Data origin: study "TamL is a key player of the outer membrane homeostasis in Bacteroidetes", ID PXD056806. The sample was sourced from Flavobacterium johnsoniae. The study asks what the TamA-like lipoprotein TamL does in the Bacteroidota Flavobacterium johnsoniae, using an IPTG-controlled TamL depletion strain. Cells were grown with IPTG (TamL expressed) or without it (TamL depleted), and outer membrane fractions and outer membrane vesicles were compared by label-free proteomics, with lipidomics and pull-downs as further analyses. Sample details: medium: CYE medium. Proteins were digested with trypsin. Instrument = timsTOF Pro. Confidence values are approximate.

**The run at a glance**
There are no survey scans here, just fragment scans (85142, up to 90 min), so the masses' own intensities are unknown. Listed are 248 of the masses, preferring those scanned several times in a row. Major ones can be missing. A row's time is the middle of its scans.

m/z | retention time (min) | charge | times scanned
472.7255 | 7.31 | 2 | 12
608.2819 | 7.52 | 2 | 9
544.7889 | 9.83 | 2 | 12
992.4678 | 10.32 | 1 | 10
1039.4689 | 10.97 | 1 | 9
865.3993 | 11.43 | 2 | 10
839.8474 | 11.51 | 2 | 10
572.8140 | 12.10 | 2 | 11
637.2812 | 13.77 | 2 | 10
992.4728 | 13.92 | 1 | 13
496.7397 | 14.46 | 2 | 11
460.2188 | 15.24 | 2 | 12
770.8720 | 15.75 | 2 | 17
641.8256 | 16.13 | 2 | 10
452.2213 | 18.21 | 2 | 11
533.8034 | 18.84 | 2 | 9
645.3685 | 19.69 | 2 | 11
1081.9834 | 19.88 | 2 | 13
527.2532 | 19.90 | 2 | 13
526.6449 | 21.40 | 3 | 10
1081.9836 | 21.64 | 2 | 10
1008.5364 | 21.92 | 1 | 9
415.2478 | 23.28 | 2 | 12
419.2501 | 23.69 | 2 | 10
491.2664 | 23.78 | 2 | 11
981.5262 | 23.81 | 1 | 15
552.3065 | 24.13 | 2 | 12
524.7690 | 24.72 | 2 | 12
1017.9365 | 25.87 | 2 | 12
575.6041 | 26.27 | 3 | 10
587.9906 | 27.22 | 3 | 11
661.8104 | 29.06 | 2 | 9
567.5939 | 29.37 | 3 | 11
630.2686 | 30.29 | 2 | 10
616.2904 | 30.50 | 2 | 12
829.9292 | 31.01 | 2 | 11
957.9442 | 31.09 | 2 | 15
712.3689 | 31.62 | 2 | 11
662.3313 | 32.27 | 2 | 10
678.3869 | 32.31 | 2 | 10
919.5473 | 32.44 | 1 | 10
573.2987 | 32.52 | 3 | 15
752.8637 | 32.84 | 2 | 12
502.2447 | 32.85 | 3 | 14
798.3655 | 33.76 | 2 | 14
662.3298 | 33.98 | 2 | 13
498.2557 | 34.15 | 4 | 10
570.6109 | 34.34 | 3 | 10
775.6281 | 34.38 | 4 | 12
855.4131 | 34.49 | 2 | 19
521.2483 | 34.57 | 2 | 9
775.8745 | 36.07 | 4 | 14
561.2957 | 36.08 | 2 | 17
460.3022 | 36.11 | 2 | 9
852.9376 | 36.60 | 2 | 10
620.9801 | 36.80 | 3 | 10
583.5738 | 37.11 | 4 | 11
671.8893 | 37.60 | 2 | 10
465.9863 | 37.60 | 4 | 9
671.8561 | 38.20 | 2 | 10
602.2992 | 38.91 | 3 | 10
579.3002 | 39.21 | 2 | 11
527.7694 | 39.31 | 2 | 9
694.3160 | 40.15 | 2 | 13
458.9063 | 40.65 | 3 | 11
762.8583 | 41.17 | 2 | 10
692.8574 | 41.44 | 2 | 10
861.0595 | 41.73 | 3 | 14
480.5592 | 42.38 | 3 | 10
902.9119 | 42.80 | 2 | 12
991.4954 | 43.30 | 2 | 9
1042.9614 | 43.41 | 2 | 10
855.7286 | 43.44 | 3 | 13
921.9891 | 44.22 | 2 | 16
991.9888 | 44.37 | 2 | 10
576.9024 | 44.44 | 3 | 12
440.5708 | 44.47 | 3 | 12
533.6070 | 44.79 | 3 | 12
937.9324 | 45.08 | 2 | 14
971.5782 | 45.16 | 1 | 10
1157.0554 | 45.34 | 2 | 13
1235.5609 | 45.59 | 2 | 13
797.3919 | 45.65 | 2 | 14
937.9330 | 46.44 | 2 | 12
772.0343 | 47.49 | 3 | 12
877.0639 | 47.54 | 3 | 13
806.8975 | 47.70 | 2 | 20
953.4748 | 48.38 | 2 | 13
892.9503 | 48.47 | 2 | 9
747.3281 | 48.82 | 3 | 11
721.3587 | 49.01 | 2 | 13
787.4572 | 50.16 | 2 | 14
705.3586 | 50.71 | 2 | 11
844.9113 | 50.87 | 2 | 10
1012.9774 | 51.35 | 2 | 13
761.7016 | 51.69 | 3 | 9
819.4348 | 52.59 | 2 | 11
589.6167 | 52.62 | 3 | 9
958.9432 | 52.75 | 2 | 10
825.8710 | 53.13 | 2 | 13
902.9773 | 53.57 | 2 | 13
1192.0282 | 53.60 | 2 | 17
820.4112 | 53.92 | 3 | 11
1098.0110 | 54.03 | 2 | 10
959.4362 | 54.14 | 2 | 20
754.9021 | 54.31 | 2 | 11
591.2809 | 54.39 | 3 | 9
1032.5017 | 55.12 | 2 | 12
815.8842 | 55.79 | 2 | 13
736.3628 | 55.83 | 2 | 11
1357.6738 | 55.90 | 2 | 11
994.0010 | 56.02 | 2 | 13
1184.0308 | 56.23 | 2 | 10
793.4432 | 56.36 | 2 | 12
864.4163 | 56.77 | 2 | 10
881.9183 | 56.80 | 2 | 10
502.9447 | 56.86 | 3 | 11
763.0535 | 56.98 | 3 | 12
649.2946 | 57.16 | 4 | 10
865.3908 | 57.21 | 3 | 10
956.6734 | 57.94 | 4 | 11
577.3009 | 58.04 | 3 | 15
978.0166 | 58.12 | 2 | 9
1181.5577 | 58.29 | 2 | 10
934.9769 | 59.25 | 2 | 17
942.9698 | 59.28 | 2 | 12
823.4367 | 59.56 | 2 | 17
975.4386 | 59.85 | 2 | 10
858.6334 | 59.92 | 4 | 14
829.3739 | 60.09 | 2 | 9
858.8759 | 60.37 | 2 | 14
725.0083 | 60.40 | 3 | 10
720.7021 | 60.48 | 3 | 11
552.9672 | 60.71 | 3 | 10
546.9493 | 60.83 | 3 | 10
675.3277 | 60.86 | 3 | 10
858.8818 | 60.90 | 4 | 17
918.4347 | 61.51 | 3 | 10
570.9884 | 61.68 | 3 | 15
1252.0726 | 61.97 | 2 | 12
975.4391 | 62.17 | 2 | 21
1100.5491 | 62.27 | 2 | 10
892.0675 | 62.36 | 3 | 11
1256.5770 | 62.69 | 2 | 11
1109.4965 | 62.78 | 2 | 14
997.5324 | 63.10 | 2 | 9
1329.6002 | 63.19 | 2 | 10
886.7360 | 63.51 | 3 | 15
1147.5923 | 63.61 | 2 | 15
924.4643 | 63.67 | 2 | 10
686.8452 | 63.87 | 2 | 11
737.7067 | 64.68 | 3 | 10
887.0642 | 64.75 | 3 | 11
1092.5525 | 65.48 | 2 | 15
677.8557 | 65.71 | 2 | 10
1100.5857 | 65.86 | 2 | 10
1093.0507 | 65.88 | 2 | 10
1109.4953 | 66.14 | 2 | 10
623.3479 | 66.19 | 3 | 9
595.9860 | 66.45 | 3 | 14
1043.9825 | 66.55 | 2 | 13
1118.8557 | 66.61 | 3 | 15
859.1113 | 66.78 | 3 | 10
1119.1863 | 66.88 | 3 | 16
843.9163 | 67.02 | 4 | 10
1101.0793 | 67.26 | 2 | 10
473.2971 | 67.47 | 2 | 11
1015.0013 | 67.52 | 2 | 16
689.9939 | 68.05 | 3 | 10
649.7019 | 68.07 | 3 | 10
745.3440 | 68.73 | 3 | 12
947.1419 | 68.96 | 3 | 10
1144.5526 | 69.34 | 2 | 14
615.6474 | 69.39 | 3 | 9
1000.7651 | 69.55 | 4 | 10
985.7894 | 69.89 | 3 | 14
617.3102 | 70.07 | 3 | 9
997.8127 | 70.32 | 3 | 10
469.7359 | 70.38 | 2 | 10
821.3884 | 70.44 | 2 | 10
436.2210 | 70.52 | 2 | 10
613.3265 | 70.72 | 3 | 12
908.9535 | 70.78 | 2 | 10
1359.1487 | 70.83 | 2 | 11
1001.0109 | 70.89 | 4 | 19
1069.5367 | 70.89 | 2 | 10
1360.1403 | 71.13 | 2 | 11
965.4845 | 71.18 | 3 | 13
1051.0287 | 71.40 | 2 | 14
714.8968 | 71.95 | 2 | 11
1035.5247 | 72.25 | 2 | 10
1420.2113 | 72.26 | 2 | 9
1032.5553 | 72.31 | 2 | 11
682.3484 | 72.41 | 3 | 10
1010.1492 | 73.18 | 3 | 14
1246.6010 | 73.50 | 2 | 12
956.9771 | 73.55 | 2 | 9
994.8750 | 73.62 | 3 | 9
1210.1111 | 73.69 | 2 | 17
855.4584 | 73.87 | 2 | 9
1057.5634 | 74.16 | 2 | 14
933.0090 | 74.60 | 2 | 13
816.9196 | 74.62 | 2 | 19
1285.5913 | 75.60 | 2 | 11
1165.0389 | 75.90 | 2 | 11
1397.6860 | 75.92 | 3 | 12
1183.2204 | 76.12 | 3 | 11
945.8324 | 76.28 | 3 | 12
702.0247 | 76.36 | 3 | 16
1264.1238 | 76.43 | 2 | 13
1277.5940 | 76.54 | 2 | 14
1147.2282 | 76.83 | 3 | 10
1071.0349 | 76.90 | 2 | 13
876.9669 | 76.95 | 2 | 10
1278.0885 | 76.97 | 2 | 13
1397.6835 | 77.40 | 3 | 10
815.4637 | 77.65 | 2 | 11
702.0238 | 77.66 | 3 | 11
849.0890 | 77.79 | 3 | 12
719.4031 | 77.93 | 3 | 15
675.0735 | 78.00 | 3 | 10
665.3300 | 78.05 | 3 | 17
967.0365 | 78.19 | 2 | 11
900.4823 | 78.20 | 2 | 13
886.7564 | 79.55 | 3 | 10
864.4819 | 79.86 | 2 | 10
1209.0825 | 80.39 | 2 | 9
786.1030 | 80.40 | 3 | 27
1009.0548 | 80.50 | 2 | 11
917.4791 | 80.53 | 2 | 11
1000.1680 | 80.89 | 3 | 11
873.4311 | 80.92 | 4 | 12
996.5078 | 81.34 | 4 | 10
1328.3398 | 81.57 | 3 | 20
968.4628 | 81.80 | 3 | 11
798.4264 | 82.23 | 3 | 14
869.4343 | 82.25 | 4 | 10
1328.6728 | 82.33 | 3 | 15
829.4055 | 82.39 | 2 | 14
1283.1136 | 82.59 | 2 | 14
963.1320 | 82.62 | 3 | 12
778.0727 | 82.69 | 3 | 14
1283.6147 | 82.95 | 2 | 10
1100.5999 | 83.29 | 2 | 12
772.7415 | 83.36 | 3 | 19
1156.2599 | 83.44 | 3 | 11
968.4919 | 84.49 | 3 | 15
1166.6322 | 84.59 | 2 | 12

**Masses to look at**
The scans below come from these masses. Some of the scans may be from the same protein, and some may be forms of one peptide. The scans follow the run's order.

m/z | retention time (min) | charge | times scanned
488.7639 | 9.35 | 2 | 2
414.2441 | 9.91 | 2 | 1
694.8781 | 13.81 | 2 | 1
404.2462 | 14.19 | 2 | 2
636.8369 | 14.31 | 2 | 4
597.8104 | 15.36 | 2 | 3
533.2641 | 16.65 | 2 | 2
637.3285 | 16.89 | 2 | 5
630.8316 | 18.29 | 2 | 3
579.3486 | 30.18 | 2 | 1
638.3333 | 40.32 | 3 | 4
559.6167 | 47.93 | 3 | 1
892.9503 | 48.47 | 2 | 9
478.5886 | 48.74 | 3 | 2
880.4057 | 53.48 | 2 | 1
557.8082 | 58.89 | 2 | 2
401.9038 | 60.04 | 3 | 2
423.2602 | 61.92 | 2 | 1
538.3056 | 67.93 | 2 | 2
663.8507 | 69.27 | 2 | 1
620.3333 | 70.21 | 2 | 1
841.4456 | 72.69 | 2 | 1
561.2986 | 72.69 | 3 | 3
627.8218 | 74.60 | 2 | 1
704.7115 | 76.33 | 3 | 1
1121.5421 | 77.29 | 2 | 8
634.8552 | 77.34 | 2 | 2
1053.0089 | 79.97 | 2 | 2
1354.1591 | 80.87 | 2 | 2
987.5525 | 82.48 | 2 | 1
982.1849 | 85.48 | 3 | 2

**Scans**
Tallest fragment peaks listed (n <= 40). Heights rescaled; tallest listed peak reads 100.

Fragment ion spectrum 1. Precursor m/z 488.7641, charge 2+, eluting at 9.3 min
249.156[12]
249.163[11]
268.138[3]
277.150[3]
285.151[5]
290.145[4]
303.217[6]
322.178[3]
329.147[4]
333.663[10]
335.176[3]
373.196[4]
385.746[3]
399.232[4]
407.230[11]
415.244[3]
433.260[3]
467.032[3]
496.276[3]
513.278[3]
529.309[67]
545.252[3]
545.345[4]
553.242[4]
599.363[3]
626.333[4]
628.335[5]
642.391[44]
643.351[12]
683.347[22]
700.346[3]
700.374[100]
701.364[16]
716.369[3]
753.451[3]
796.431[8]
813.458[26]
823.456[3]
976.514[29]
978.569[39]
Suggested sequence: YLGNPEKR
Confidence: 99%
Fragment assignments: 700.37 (y6), 529.31 (y4), 976.51 (precursor), 813.46 (y7), 683.35 (y6-NH3), 643.35 (y5), 407.23 (y7^2), 249.16 (a2), 796.43 (y7-NH3), 303.22 (y2), 626.33 (y5-NH3), 277.15 (b2), 322.18 (y5^2)

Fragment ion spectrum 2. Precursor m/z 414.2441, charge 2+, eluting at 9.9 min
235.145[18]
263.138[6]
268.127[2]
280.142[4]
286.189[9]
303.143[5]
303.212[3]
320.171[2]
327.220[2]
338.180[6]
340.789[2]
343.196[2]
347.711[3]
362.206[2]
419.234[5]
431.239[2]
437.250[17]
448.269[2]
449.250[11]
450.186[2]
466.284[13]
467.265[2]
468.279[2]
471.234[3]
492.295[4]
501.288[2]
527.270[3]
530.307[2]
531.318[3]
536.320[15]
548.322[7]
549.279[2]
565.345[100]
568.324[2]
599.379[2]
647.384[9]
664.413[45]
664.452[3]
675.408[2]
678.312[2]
Suggested sequence: YVAHIPK
Confidence: 60%
Fragment assignments: 565.35 (y5), 664.41 (y6), 235.15 (a2), 647.38 (y6-NH3), 548.32 (y5-NH3), 263.14 (b2), 471.23 (b4)

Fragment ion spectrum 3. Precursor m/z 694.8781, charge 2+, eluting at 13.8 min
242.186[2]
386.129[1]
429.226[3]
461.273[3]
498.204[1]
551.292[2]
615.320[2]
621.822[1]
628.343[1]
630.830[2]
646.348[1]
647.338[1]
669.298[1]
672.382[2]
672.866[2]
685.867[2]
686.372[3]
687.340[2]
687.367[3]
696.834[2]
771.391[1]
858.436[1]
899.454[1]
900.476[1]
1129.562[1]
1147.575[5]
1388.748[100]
Suggested sequence: KISGSGNVNASNLK
Confidence: 99%
Fragment assignments: 1388.75 (precursor), 1147.58 (y12), 461.27 (y4), 686.37 (precursor-NH3^2), 429.23 (b9^2), 685.87 (precursor-H2O^2), 630.83 (y13^2), 242.19 (b2), 1129.56 (b12), 621.82 (b13^2), 646.35 (y6), 628.34 (y6-H2O), 899.45 (y9-NH3)

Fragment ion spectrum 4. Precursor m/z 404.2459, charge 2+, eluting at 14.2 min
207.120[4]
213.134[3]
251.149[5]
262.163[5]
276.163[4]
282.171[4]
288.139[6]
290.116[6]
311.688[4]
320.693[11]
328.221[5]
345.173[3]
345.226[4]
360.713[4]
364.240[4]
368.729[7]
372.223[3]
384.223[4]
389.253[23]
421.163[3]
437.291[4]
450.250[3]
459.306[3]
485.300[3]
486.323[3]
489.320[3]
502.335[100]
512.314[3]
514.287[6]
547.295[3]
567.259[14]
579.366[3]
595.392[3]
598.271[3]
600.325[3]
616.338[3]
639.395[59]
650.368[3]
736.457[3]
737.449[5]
Suggested sequence: APHLITR
Confidence: 99%
Fragment assignments: 502.34 (y4), 639.40 (y5), 389.25 (y3), 368.73 (y6^2), 251.15 (internal HL), 276.16 (y2), 311.69 (y5-NH3^2), 485.30 (y4-NH3), 372.22 (y3-NH3), 736.46 (y6)

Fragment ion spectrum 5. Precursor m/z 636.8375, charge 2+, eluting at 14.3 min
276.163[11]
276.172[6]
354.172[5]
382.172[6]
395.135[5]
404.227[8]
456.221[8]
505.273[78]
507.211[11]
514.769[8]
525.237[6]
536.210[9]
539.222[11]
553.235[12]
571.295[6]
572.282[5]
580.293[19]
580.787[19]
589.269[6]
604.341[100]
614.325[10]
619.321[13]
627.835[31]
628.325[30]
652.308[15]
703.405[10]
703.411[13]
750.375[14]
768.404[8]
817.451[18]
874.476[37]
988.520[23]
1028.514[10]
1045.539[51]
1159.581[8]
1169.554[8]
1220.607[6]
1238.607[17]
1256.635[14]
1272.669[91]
Suggested sequence: INGNGNVVTQTR
Confidence: 99%
Fragment assignments: 604.34 (y5), 1272.67 (precursor), 505.27 (y4), 1045.54 (y10), 874.48 (y8), 627.84 (precursor-H2O^2), 628.33 (precursor-NH3^2), 988.52 (y9), 580.29 (y11^2), 817.45 (y7), 652.31 (b7-NH3), 703.41 (y6), 553.24 (b6-NH3), 276.16 (y2), 1028.51 (y10-NH3), 1159.58 (y11), 456.22 (b5), 768.40 (b8), 404.23 (y3), 382.17 (b4-NH3), 571.30 (y11-H2O^2)

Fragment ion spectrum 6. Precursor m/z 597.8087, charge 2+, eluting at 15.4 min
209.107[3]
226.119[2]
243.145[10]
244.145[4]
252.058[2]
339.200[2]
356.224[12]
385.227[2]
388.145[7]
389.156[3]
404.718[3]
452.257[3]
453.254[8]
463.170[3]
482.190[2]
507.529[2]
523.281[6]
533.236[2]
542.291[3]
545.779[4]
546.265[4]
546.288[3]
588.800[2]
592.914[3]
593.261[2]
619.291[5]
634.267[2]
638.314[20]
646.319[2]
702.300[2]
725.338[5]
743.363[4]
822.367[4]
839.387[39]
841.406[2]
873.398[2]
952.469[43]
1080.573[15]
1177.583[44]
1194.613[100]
Suggested sequence: NKINSDAFSAK
Confidence: 99%
Fragment assignments: 1194.61 (precursor), 952.47 (y9), 839.39 (y8), 638.31 (y6), 1080.57 (y10), 356.22 (b3), 243.15 (b2), 453.25 (b4-NH3), 388.15 (internal NSDA), 523.28 (y5), 725.34 (y7), 743.36 (b7), 822.37 (y8-NH3), 452.26 (y4), 873.40 (b8-NH3), 226.12 (b2-NH3), 588.80 (precursor-H2O^2), 339.20 (b3-NH3)

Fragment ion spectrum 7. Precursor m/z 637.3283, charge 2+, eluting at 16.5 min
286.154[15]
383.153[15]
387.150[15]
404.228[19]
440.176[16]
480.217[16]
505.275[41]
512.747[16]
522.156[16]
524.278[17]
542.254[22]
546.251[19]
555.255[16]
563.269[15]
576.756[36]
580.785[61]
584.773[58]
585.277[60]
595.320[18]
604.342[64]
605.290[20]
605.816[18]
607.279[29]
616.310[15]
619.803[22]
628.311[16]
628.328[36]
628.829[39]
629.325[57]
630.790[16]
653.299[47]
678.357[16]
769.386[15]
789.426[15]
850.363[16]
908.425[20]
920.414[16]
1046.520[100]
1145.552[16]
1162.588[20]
Against scan 5, the neutral mass is about 0.98 Da heavier. Shared peaks include that scan's y3, y4 and y5. Shifted by that mass, divided by the ion's charge: that scan's b8 to 769.39, y10 to 1046.52, y11^2 to 580.79.
Suggested sequence: INGN(+0.98)GNVVTQTR
Confidence: 60%
Other contenders: IN(+0.98)GNGNVVTQTR (prob. 5%)
Fragment assignments under the best match: 1046.52 (y10), 604.34 (y5), 580.79 (y11^2), 629.33 (precursor-H2O^2 2nd isotope), 653.30 (b7-NH3), 505.28 (y4), 628.83 (precursor-H2O^2 isotope), 628.33 (precursor-H2O^2), 404.23 (y3), 440.18 (b5-NH3), 769.39 (b8), 383.15 (b4-NH3)

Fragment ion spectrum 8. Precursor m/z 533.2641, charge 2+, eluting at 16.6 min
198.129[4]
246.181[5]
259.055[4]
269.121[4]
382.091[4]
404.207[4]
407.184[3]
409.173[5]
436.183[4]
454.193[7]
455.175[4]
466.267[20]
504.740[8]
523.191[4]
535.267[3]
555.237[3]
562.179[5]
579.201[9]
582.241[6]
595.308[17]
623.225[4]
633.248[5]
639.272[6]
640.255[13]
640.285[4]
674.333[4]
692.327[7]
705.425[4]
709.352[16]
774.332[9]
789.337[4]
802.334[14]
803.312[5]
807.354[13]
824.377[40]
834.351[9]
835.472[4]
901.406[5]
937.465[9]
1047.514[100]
Suggested sequence: QIDNEGYVK
Confidence: 99%
Fragment assignments: 824.38 (y7), 466.27 (y4), 595.31 (y5), 709.35 (y6), 802.33 (b7-H2O), 807.35 (y7-NH3), 640.26 (b6-NH3), 937.47 (y8), 692.33 (y6-NH3), 454.19 (b4-NH3), 639.27 (b6-H2O), 901.41 (b8-H2O), 246.18 (y2)

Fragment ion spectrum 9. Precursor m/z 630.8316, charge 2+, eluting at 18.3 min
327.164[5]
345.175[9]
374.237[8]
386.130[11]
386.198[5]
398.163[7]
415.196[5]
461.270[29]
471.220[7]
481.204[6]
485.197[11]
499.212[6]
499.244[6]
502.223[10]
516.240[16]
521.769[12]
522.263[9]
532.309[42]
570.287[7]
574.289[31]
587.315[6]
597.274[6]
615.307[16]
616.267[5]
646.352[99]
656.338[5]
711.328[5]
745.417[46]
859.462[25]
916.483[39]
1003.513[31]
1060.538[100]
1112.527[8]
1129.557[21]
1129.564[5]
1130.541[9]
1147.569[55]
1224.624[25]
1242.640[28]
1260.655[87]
Against scan 3, this peptide measures about 128.09 Da lighter. The peaks in common include scan 3's y4, y6 and y12.
Suggested sequence: ISGSGNVNASNLK
Confidence: 99%
Fragment assignments: 1060.54 (y11), 646.35 (y6), 1260.66 (precursor), 1147.57 (y12), 745.42 (y7), 532.31 (y5), 916.48 (y9), 574.29 (y12^2), 1003.51 (y10), 461.27 (y4), 859.46 (y8), 1129.56 (y12-H2O), 615.31 (b7), 516.24 (b6), 521.77 (y11-H2O^2), 1130.54 (y12-NH3), 345.18 (b4), 522.26 (y11-NH3^2), 374.24 (y3), 499.21 (b6-NH3), 587.32 (a7), 327.16 (b4-H2O)

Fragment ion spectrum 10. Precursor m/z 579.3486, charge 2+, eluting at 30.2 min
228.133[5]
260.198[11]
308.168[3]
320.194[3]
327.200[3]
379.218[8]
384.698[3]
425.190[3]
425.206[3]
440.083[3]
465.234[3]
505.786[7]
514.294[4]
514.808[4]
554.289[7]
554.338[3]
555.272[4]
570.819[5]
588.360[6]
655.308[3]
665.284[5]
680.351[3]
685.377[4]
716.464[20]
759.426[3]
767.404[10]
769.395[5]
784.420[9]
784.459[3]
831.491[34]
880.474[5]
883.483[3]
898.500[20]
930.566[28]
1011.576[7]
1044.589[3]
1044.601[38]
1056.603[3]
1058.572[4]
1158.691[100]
Suggested sequence: INVDKNTIIK
Confidence: 99%
Fragment assignments: 1044.60 (y9), 831.49 (y7), 930.57 (y8), 716.46 (y6), 898.50 (b8), 260.20 (y2), 767.40 (b7-H2O), 1011.58 (b9), 228.13 (b2), 880.47 (b8-H2O), 514.29 (y9-NH3^2), 384.70 (b7-NH3^2), 425.21 (b4-NH3), 327.20 (b3)

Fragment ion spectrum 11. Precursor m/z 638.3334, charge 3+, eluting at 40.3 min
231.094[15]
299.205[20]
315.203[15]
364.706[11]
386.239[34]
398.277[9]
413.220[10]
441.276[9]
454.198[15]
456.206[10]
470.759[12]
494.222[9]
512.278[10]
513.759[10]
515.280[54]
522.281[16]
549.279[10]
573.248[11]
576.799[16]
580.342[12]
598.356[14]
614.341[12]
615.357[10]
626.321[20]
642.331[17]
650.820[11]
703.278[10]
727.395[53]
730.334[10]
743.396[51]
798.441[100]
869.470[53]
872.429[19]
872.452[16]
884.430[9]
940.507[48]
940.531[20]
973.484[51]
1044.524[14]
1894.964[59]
Suggested sequence: KAVVAEEAAATEEVEAAPK
Confidence: 99%
Fragment assignments: 798.44 (b8), 515.28 (y5), 869.47 (b9), 727.40 (b7), 973.48 (y9), 743.40 (y7), 940.51 (b10), 386.24 (y4), 299.21 (b3), 872.43 (y8), 576.80 (b12-H2O^2), 315.20 (y3), 598.36 (b6), 1044.52 (y10), 470.76 (b10^2), 614.34 (y6), 580.34 (b6-H2O), 512.28 (b11-H2O^2), 513.76 (y10-H2O^2), 549.28 (y11-H2O^2), 884.43 (y18-NH3^2), 398.28 (b4)

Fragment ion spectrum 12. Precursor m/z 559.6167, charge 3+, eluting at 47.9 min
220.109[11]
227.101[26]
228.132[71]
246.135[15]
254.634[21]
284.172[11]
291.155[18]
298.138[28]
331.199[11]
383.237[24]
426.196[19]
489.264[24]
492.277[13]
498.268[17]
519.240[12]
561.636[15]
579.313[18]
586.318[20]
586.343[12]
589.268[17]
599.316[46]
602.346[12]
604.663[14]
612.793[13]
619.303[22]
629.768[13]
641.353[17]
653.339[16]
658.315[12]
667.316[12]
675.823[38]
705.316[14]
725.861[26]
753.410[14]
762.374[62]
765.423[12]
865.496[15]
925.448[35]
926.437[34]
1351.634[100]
Suggested sequence: LNVPEAQYYTDVHK
Confidence: 99%
Fragment assignments: 228.13 (b2), 762.37 (y6), 599.32 (y5), 675.82 (y11^2), 925.45 (y7), 298.14 (internal PEA), 383.24 (y3), 426.20 (internal PEAQ), 291.16 (y5-H2O^2), 498.27 (y4), 667.32 (y11-NH3^2), 284.17 (y2)

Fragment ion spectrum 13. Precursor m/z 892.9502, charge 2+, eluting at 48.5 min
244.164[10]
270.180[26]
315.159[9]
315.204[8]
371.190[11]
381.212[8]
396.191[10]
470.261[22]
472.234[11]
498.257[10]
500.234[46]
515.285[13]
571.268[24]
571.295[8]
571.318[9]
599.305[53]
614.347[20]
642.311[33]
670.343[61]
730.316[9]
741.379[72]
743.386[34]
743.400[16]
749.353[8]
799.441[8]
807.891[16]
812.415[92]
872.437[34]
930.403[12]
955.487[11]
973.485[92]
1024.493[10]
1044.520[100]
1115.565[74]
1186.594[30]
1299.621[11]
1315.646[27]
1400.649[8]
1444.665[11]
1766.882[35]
Against scan 11, the neutral mass is about 128.09 Da lighter. The peaks in common include scan 11's y3, y5, y6, y7, y8, y9 and y10. Moved by the same mass: that scan's b4 to 270.18 (b3 here), b6 to 470.26 (b5 here), b7 to 599.31 (b6 here), b8 to 670.34 (b7 here), b9 to 741.38 (b8 here).
Suggested sequence: AVVAEEAAATEEVEAAPK
Confidence: 99%
Fragment assignments: 1044.52 (y10), 812.42 (b9), 973.49 (y9), 1115.57 (y11), 741.38 (b8), 670.34 (b7), 599.31 (b6), 872.44 (y8), 1186.59 (y12), 1315.65 (y13), 270.18 (b3), 470.26 (b5), 614.35 (y6), 807.89 (y16^2), 743.40 (y7), 515.29 (y5), 371.19 (internal VEAA), 1444.67 (y14), 955.49 (y9-H2O), 498.26 (y5-NH3), 1024.49 (b11-H2O), 244.16 (y2), 315.20 (y3), 749.35 (y15-H2O^2)

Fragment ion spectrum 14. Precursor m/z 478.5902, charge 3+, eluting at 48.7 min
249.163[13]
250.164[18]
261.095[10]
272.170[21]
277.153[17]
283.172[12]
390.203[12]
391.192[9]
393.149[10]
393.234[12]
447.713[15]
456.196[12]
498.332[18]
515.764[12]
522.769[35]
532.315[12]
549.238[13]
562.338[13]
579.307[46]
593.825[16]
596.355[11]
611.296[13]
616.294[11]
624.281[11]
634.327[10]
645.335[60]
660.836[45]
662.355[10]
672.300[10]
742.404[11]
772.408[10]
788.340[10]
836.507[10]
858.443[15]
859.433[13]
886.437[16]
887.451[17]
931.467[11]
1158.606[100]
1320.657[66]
Suggested sequence: IYLNERPFEPR
Confidence: 95%
Fragment assignments: 1320.66 (y10), 645.34 (y5), 579.31 (y9^2), 660.84 (y10^2), 522.77 (y8^2), 272.17 (y2), 277.15 (b2), 249.16 (a2), 616.29 (b5-NH3), 772.41 (b6-NH3)

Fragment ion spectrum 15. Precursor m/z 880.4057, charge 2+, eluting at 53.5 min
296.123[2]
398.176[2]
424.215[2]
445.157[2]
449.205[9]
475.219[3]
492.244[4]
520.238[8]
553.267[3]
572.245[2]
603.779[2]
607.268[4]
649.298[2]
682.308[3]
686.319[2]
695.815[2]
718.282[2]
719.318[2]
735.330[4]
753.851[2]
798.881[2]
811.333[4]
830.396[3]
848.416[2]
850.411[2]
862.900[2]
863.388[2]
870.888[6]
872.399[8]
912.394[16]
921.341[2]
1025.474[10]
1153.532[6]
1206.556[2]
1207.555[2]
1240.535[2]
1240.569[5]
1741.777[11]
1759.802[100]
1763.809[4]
Suggested sequence: YGIDASQLTEEEYNK
Confidence: 99%
Fragment assignments: 1759.80 (precursor), 912.39 (y7), 1025.47 (y8), 449.21 (b4), 520.24 (b5), 1153.53 (y9), 1240.57 (y10), 492.24 (a5), 607.27 (b6), 735.33 (b7), 811.33 (y6), 682.31 (y5), 553.27 (y4), 830.40 (b8-H2O), 1207.56 (b11), 424.22 (y3), 848.42 (b8), 798.88 (y14^2)

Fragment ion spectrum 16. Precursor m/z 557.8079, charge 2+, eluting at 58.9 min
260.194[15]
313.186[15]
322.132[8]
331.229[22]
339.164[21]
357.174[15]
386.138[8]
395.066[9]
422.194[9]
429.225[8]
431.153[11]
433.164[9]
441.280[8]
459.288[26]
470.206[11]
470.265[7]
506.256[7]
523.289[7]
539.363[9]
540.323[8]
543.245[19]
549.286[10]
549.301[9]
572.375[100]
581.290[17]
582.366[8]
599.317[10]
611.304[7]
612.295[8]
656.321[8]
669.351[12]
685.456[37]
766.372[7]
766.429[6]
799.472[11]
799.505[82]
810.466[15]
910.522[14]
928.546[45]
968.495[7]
Suggested sequence: GEENLLQAIK
Confidence: 99%
Fragment assignments: 572.38 (y5), 799.51 (y7), 928.55 (y8), 685.46 (y6), 459.29 (y4), 331.23 (y3), 339.16 (internal ENL-H2O), 543.25 (b5), 357.17 (internal ENL), 260.19 (y2), 313.19 (internal LQA), 910.52 (y8-H2O), 549.30 (precursor-NH3^2), 656.32 (b6), 441.28 (y4-H2O), 766.37 (b7-H2O), 968.50 (b9)

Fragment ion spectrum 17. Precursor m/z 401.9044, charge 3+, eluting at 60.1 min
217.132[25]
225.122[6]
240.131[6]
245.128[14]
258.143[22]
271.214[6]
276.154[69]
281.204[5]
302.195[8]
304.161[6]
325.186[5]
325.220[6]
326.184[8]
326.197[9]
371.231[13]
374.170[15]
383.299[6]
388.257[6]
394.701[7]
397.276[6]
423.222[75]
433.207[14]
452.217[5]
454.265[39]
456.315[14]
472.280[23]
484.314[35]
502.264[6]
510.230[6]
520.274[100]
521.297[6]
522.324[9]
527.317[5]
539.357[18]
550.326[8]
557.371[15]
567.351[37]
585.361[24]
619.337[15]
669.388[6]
Suggested sequence: KIEITVPFEK
Confidence: 99%
Fragment assignments: 520.27 (y4), 423.22 (y3), 276.15 (y2), 567.35 (b5-H2O), 484.31 (b4), 217.13 (internal PF-CO), 585.36 (b5), 258.14 (y2-H2O), 374.17 (internal PFE), 619.34 (y5), 245.13 (internal PF), 456.32 (a4), 371.23 (b3), 502.26 (y4-H2O)

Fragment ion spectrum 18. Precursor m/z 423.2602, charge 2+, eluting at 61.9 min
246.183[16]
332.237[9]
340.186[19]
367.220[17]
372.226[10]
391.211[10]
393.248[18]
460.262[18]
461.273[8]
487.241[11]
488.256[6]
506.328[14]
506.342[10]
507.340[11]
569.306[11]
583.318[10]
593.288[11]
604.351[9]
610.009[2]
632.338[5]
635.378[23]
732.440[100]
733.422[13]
Suggested sequence: LPELFVK
Confidence: 99%
Fragment assignments: 732.44 (y6), 635.38 (y5), 340.19 (b3), 393.25 (y3), 246.18 (y2), 506.33 (y4)

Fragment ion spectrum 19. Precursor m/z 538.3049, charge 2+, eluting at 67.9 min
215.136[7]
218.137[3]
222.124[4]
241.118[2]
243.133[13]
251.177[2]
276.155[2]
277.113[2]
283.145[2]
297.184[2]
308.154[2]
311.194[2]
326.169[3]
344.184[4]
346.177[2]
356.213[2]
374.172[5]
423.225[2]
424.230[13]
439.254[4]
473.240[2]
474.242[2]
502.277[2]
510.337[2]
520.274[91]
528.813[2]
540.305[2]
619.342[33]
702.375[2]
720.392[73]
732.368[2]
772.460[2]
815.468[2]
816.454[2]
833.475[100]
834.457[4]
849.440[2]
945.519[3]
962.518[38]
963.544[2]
Against scan 17, the neutral mass is about 128.10 Da lighter. Recurring here: scan 17's y2, y3, y4 and y5. Moved by the same mass: scan 17's b3 to 243.13 (b2 here), b4 to 356.21 (b3 here).
Suggested sequence: IEITVPFEK
Confidence: 99%
Fragment assignments: 833.48 (y7), 520.27 (y4), 720.39 (y6), 962.52 (y8), 619.34 (y5), 243.13 (b2), 215.14 (a2), 374.17 (internal PFE), 344.18 (internal EIT), 439.25 (b4-H2O), 326.17 (internal EIT-H2O), 423.23 (y3), 473.24 (internal VPFE), 276.16 (y2), 356.21 (b3), 815.47 (y7-H2O), 816.45 (y7-NH3), 702.38 (y6-H2O)

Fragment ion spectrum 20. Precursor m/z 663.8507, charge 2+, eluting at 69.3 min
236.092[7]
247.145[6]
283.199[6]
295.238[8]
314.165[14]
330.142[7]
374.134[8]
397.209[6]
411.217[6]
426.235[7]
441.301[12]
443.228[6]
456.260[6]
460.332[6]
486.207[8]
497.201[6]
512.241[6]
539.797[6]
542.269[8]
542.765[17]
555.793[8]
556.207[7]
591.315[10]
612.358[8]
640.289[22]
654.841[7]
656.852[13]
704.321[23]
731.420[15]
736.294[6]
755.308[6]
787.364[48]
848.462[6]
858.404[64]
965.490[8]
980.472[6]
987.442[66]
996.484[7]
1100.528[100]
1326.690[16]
Suggested sequence: LILEAFQDYKS
Confidence: 99%
Fragment assignments: 1100.53 (y9), 987.44 (y8), 858.40 (y7), 787.36 (y6), 640.29 (y5), 1326.69 (precursor), 654.84 (precursor-H2O^2), 512.24 (y4), 397.21 (y3)

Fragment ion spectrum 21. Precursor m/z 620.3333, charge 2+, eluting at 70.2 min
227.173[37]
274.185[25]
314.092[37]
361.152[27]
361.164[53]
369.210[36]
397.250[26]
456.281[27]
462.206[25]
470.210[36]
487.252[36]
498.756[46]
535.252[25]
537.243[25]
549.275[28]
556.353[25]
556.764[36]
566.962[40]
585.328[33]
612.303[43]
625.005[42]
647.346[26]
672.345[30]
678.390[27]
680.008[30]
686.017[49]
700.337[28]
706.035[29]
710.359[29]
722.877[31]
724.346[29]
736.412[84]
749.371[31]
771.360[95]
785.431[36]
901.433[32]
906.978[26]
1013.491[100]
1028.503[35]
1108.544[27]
Compared with scan 20, the neutral mass is about 87.03 Da lighter. Moved by the same mass: scan 20's y6 to 700.34 (y5 here), y7 to 771.36 (y6 here), y9 to 1013.49 (y8 here).
Suggested sequence: LILEAFQDYK
Confidence: 90%
Fragment assignments: 1013.49 (y8), 771.36 (y6), 227.17 (b2), 700.34 (y5), 535.25 (y4-H2O)

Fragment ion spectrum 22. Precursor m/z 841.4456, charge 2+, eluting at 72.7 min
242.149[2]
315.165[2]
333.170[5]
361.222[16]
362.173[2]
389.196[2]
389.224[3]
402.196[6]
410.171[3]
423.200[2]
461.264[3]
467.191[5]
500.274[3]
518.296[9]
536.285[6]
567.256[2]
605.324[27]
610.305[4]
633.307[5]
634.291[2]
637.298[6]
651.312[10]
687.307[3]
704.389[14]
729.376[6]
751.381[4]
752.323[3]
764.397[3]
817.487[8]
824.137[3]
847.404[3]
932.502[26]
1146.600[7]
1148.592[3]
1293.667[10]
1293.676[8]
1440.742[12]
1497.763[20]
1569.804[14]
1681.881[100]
Suggested sequence: IAGFFDVDLVSGKEGK
Confidence: 99%
Fragment assignments: 1681.88 (precursor), 605.32 (y6), 932.50 (y9), 1497.76 (y14), 361.22 (a4), 704.39 (y7), 1440.74 (y13), 651.31 (b6), 1293.67 (y12), 518.30 (y5), 817.49 (y8), 1146.60 (y11), 536.29 (b5), 402.20 (internal SGKE), 633.31 (b6-H2O), 467.19 (internal GFFD), 410.17 (internal FFD), 389.22 (b4), 847.40 (b8-H2O), 461.26 (y4), 500.27 (y5-H2O), 242.15 (b3), 315.17 (y3-H2O), 362.17 (internal FDV), 423.20 (internal AGFF)

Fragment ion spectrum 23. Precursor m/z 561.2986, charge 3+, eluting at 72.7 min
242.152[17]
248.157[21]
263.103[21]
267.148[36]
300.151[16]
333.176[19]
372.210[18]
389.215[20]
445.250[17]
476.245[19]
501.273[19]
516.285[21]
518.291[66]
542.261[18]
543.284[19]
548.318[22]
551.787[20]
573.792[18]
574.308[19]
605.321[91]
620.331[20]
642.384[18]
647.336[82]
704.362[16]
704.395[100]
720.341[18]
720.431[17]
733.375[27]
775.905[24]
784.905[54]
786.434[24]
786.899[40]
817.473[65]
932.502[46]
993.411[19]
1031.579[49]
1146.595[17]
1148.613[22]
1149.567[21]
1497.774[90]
Same neutral mass as scan 22, in a different charge state and at about the same time. Recurring here: that scan's b4, y5, y6, y7, y8, y9, y11 and y14.
Suggested sequence: IAGFFDVDLVSGKEGK
Confidence: 99%
Fragment assignments: 704.40 (y7), 605.32 (y6), 1497.77 (y14), 647.34 (y12^2), 518.29 (y5), 817.47 (y8), 784.91 (y15^2), 1031.58 (y10), 932.50 (y9), 775.91 (y15-H2O^2), 516.29 (y10^2), 263.10 (internal FD), 389.22 (b4), 333.18 (y3), 501.27 (y5-NH3), 1146.60 (y11), 242.15 (b3)

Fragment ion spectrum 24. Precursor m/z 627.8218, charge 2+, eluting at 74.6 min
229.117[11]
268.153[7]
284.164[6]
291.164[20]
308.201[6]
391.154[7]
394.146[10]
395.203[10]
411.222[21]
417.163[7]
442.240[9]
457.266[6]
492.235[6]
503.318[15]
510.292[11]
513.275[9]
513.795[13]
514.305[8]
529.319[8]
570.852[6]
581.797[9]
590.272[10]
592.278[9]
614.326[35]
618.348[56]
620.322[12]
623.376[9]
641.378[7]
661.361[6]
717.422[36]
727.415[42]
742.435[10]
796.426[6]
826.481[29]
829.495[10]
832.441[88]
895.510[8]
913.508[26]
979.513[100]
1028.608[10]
Suggested sequence: AGFFDVDLVSGK
Confidence: 99%
Fragment assignments: 979.51 (y9), 832.44 (y8), 618.35 (y6), 717.42 (y7), 291.16 (y3), 503.32 (y5), 229.12 (internal DL)

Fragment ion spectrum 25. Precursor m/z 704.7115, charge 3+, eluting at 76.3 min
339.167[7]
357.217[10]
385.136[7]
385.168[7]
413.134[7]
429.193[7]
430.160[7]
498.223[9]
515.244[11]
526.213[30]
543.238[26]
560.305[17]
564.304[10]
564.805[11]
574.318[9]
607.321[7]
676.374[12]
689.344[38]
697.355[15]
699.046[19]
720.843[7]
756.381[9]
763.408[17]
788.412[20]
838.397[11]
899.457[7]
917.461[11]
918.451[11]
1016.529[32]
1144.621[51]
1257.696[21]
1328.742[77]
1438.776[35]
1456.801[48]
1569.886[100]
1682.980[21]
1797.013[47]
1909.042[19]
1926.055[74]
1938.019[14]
Against scan 16, this peptide measures about 997.51 Da heavier. The peaks in common include that scan's b5. Shifted by that mass: that scan's y2 to 1257.70 (y11 here), y3 to 1328.74 (y12 here), y4 to 1456.80 (y13 here), y5 to 1569.89 (y14 here), y6 to 1682.98 (y15 here).
Suggested sequence: GEENLLQAIKVEVEGNELK
Confidence: 99%
Fragment assignments: 1569.89 (y14), 1328.74 (y12), 1926.06 (y17), 1144.62 (y10), 1456.80 (y13), 1797.01 (y16), 689.34 (y6), 1438.78 (y13-H2O), 1016.53 (y9), 526.21 (b5-NH3), 543.24 (b5), 1682.98 (y15), 1257.70 (y11), 788.41 (y7), 1909.04 (y17-NH3), 699.05 (precursor-NH3^3), 560.31 (y5), 838.40 (b8-NH3), 564.81 (y10-NH3^2 isotope), 515.24 (a5), 917.46 (y8), 918.45 (b17-NH3^2), 564.30 (y10-NH3^2), 430.16 (b4), 899.46 (y8-H2O), 413.13 (b4-NH3)

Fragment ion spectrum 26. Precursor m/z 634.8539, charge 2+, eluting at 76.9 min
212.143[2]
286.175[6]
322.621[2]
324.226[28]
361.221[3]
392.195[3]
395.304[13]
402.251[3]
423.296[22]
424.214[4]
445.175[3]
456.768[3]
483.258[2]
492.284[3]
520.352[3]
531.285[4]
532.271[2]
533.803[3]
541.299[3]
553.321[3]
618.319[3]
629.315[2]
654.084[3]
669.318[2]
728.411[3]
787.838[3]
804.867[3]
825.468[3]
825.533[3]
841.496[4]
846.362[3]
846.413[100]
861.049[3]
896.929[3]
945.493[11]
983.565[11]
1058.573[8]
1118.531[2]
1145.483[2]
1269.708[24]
Suggested sequence: PLLVPMSEVAGR
Confidence: 99%
Fragment assignments: 846.41 (y8), 324.23 (b3), 423.30 (b4), 395.30 (a4), 945.49 (y9), 1058.57 (y10), 531.29 (y5), 618.32 (y6), 445.18 (internal PMSE), 402.25 (y4), 520.35 (b5)

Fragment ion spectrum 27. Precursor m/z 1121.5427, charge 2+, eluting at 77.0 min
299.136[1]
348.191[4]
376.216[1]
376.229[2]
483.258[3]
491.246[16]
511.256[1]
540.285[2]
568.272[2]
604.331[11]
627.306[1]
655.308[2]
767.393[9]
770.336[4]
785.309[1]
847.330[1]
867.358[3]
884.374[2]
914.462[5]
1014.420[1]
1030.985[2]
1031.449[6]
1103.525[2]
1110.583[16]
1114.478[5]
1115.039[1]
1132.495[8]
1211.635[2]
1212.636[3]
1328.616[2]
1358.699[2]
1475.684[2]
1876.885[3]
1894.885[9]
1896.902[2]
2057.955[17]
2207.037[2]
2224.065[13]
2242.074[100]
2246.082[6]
Suggested sequence: not identified
Several fragments fit a peptide of similar m/z: LAYYGSDNFTPVFYLNGATK [z=2] - 348.19 (b3), 376.22 (y4), 511.26 (b4), 655.31 (b6), 770.34 (b7), 884.37 (b8), 1031.45 (b9), 1132.50 (b10), 1328.62 (b12), 1475.68 (b13)

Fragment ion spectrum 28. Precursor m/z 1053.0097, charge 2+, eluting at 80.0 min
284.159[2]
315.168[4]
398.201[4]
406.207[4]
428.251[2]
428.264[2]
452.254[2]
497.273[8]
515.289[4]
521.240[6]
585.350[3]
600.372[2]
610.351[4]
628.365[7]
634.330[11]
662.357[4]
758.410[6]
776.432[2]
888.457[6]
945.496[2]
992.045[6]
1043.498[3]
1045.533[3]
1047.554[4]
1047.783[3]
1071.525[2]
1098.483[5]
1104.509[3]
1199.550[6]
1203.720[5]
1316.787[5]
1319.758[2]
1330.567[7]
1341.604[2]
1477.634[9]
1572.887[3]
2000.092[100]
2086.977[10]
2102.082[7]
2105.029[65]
Suggested sequence: IVNTSLFMTDWYIDQMK
Confidence: 99%
Fragment assignments: 634.33 (y5), 1477.63 (y11), 497.27 (b5-H2O), 1330.57 (y10), 628.37 (b6), 1199.55 (y9), 521.24 (y4), 888.46 (b8-H2O), 758.41 (b7-NH3), 1098.48 (y8), 610.35 (b6-H2O), 515.29 (b5), 315.17 (internal VNT), 406.21 (y3), 600.37 (a6), 428.25 (b4)

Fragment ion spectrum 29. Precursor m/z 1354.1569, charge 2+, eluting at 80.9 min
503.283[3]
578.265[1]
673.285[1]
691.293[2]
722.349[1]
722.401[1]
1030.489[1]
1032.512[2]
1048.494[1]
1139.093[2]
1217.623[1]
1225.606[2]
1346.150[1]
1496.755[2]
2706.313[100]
Suggested sequence: EQYGVNPLFYGPQYTEVFAGLDAK with an M+1 precursor
Confidence: 50%
Other contenders: EQYGVNPLFYGPQ(+0.98)YTEVFAGLDAK (prob. 10%)
Fragment assignments under the best match: 2706.31 (precursor), 503.28 (y5), 691.29 (b6), 1048.49 (b9), 1030.49 (b9-H2O), 673.29 (b6-H2O)

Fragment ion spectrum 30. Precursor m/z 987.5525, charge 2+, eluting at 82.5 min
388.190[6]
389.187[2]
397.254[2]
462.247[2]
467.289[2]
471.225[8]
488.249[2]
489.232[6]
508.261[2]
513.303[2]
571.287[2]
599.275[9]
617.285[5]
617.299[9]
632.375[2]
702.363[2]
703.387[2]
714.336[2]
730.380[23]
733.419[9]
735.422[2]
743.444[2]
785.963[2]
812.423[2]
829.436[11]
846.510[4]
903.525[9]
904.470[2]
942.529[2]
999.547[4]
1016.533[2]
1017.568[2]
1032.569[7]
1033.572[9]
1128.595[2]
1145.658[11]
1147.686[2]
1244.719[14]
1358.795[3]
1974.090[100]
Suggested sequence: (-17.03)-QYLTQIVIEGITAAGGTKK
Confidence: 99%
Fragment assignments: 1974.09 (precursor), 730.38 (b6), 1244.72 (y13), 829.44 (b7), 1145.66 (y12), 617.30 (b5), 733.42 (y8), 903.53 (y10), 599.28 (b5-H2O), 1033.57 (y11 isotope), 471.23 (b4-H2O), 1032.57 (y11), 489.23 (b4), 388.19 (b3), 846.51 (y9), 743.44 (y15^2), 632.38 (y7), 1128.60 (b10), 942.53 (b8), 812.42 (b7-NH3)

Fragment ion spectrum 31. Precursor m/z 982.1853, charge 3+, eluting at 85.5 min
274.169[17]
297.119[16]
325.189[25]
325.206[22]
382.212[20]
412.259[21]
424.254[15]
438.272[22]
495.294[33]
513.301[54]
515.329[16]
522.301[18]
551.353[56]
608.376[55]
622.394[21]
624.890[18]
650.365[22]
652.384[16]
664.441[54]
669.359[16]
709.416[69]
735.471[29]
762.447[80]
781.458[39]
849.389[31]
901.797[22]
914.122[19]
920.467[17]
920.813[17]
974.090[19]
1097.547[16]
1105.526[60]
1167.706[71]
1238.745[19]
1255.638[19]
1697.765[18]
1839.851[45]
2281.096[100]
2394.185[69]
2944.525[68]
Suggested sequence: IAGPVIIAGSLLAAPILMASQNWDDHDR
Confidence: 60%
Fragment assignments: 2281.10 (y21), 2394.19 (y22), 2944.53 (precursor), 1105.53 (y20^2), 551.35 (b6), 664.44 (b7), 1839.85 (y16), 849.39 (y14^2), 735.47 (b8), 325.19 (internal AGPV), 438.27 (b5), 901.80 (y25^3), 1697.77 (y14), 920.81 (y26^3)

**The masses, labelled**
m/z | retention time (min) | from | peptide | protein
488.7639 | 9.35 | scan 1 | YLGNPEKR | Putative auto-transporter adhesin head GIN domain-containing protein (A5FGA3)
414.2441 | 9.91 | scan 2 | YVAHIPK (uncertain) | a variant or close relative of DUF2723 domain-containing protein (A0A1M6RAS5), if the peptide is right
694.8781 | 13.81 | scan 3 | KISGSGNVNASNLK | Putative auto-transporter adhesin head GIN domain-containing protein (A5FGA3)
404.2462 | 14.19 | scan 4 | APHLITR | Alanine dehydrogenase (A0A1J7CWB6)
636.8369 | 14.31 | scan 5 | INGNGNVVTQTR | Putative auto-transporter adhesin head GIN domain-containing protein (A5FGA3)
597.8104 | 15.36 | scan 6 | NKINSDAFSAK | Putative auto-transporter adhesin head GIN domain-containing protein (A5FGA3)
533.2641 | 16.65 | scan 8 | QIDNEGYVK | DUF2723 domain-containing protein (A0A1M6RAS5)
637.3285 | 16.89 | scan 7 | INGN(+0.98)GNVVTQTR (uncertain) | Putative auto-transporter adhesin head GIN domain-containing protein (A5FGA3), if the peptide is right
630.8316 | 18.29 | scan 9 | ISGSGNVNASNLK | Putative auto-transporter adhesin head GIN domain-containing protein (A5FGA3)
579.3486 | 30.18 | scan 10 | INVDKNTIIK | DUF2723 domain-containing protein (A0A1M6RAS5)
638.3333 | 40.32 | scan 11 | KAVVAEEAAATEEVEAAPK | rplU
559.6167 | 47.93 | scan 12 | LNVPEAQYYTDVHK | S1/P1 Nuclease (A0A1M5SRC4)
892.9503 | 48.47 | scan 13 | AVVAEEAAATEEVEAAPK | rplU
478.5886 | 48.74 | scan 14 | IYLNERPFEPR | DUF2723 domain-containing protein (A0A1M6RAS5)
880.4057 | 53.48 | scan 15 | YGIDASQLTEEEYNK | DUF2723 domain-containing protein (A0A1M6RAS5)
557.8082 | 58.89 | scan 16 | GEENLLQAIK | Putative auto-transporter adhesin head GIN domain-containing protein (A5FGA3)
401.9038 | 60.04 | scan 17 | KIEITVPFEK | Putative auto-transporter adhesin head GIN domain-containing protein (A5FGA3)
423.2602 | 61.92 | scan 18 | LPELFVK | S1/P1 Nuclease (A0A1M5SRC4)
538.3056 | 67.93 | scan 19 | IEITVPFEK | Putative auto-transporter adhesin head GIN domain-containing protein (A5FGA3)
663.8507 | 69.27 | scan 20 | LILEAFQDYKS | 3-dehydroquinate synthase (A0A1M5UYG7)
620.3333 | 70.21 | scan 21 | LILEAFQDYK | 3-dehydroquinate synthase (A0A1M5UYG7)
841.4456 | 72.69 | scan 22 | IAGFFDVDLVSGKEGK | Putative auto-transporter adhesin head GIN domain-containing protein (A5FGA3)
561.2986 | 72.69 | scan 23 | IAGFFDVDLVSGKEGK | Putative auto-transporter adhesin head GIN domain-containing protein (A5FGA3)
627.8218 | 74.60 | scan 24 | AGFFDVDLVSGK | Putative auto-transporter adhesin head GIN domain-containing protein (A5FGA3)
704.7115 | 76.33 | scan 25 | GEENLLQAIKVEVEGNELK | Putative auto-transporter adhesin head GIN domain-containing protein (A5FGA3)
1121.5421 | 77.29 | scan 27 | unlabelled | -
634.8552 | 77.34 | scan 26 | PLLVPMSEVAGR | Alanine dehydrogenase (A0A1J7CWB6)
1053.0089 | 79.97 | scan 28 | IVNTSLFMTDWYIDQMK | DUF2723 domain-containing protein (A0A1M6RAS5)
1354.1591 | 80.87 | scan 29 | EQYGVNPLFYGPQYTEVFAGLDAK with an M+1 precursor (only a guess) | DUF2723 domain-containing protein (A0A1M6RAS5), if the peptide is right
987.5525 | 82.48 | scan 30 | (-17.03)-QYLTQIVIEGITAAGGTKK | rplU
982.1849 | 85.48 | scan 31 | IAGPVIIAGSLLAAPILMASQNWDDHDR (uncertain) | DUF2723 domain-containing protein (A0A1M6RAS5), if the peptide is right

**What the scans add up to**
- Scans 1, 3, 5, 6, 9, 16, 17, 19, 22, 23, 24 and 25: 11 peptides of Putative auto-transporter adhesin head GIN domain-containing protein (Fjoh_2749, A5FGA3). These scans cover residues 25-36, 46-61, 66-84, 100-109, 125-135, 173-186 and 220-227 of its 240 residues. Scan 7 may belong here too.
- Scans 4 and 26: 2 peptides of Alanine dehydrogenase (BKM63_01455, A0A1J7CWB6). These scans cover residues 128-139 and 246-252 of its 372 residues.
- Scans 8, 10, 14, 15 and 28: 5 peptides of DUF2723 domain-containing protein (SAMN05444388_101302, A0A1M6RAS5). These scans cover residues 439-453, 477-485, 613-623, 735-751 and 821-830 of its 1093 residues. Scans 2, 29 and 31 may belong here too.
- Scans 11, 13 and 30: 3 peptides of Large ribosomal subunit protein bL21 (rplU, A5FJP5). These scans cover residues 91-109 and 114-132 of its 147 residues.
- Scans 12 and 18: 2 peptides of S1/P1 Nuclease (SAMN05444388_110104, A0A1M5SRC4). These scans cover residues 174-180 and 184-197 of its 327 residues.
- Scans 20 and 21: 2 peptides of 3-dehydroquinate synthase (SAMN05444388_11541, A0A1M5UYG7). These scans cover residues 354-364 of its 364 residues.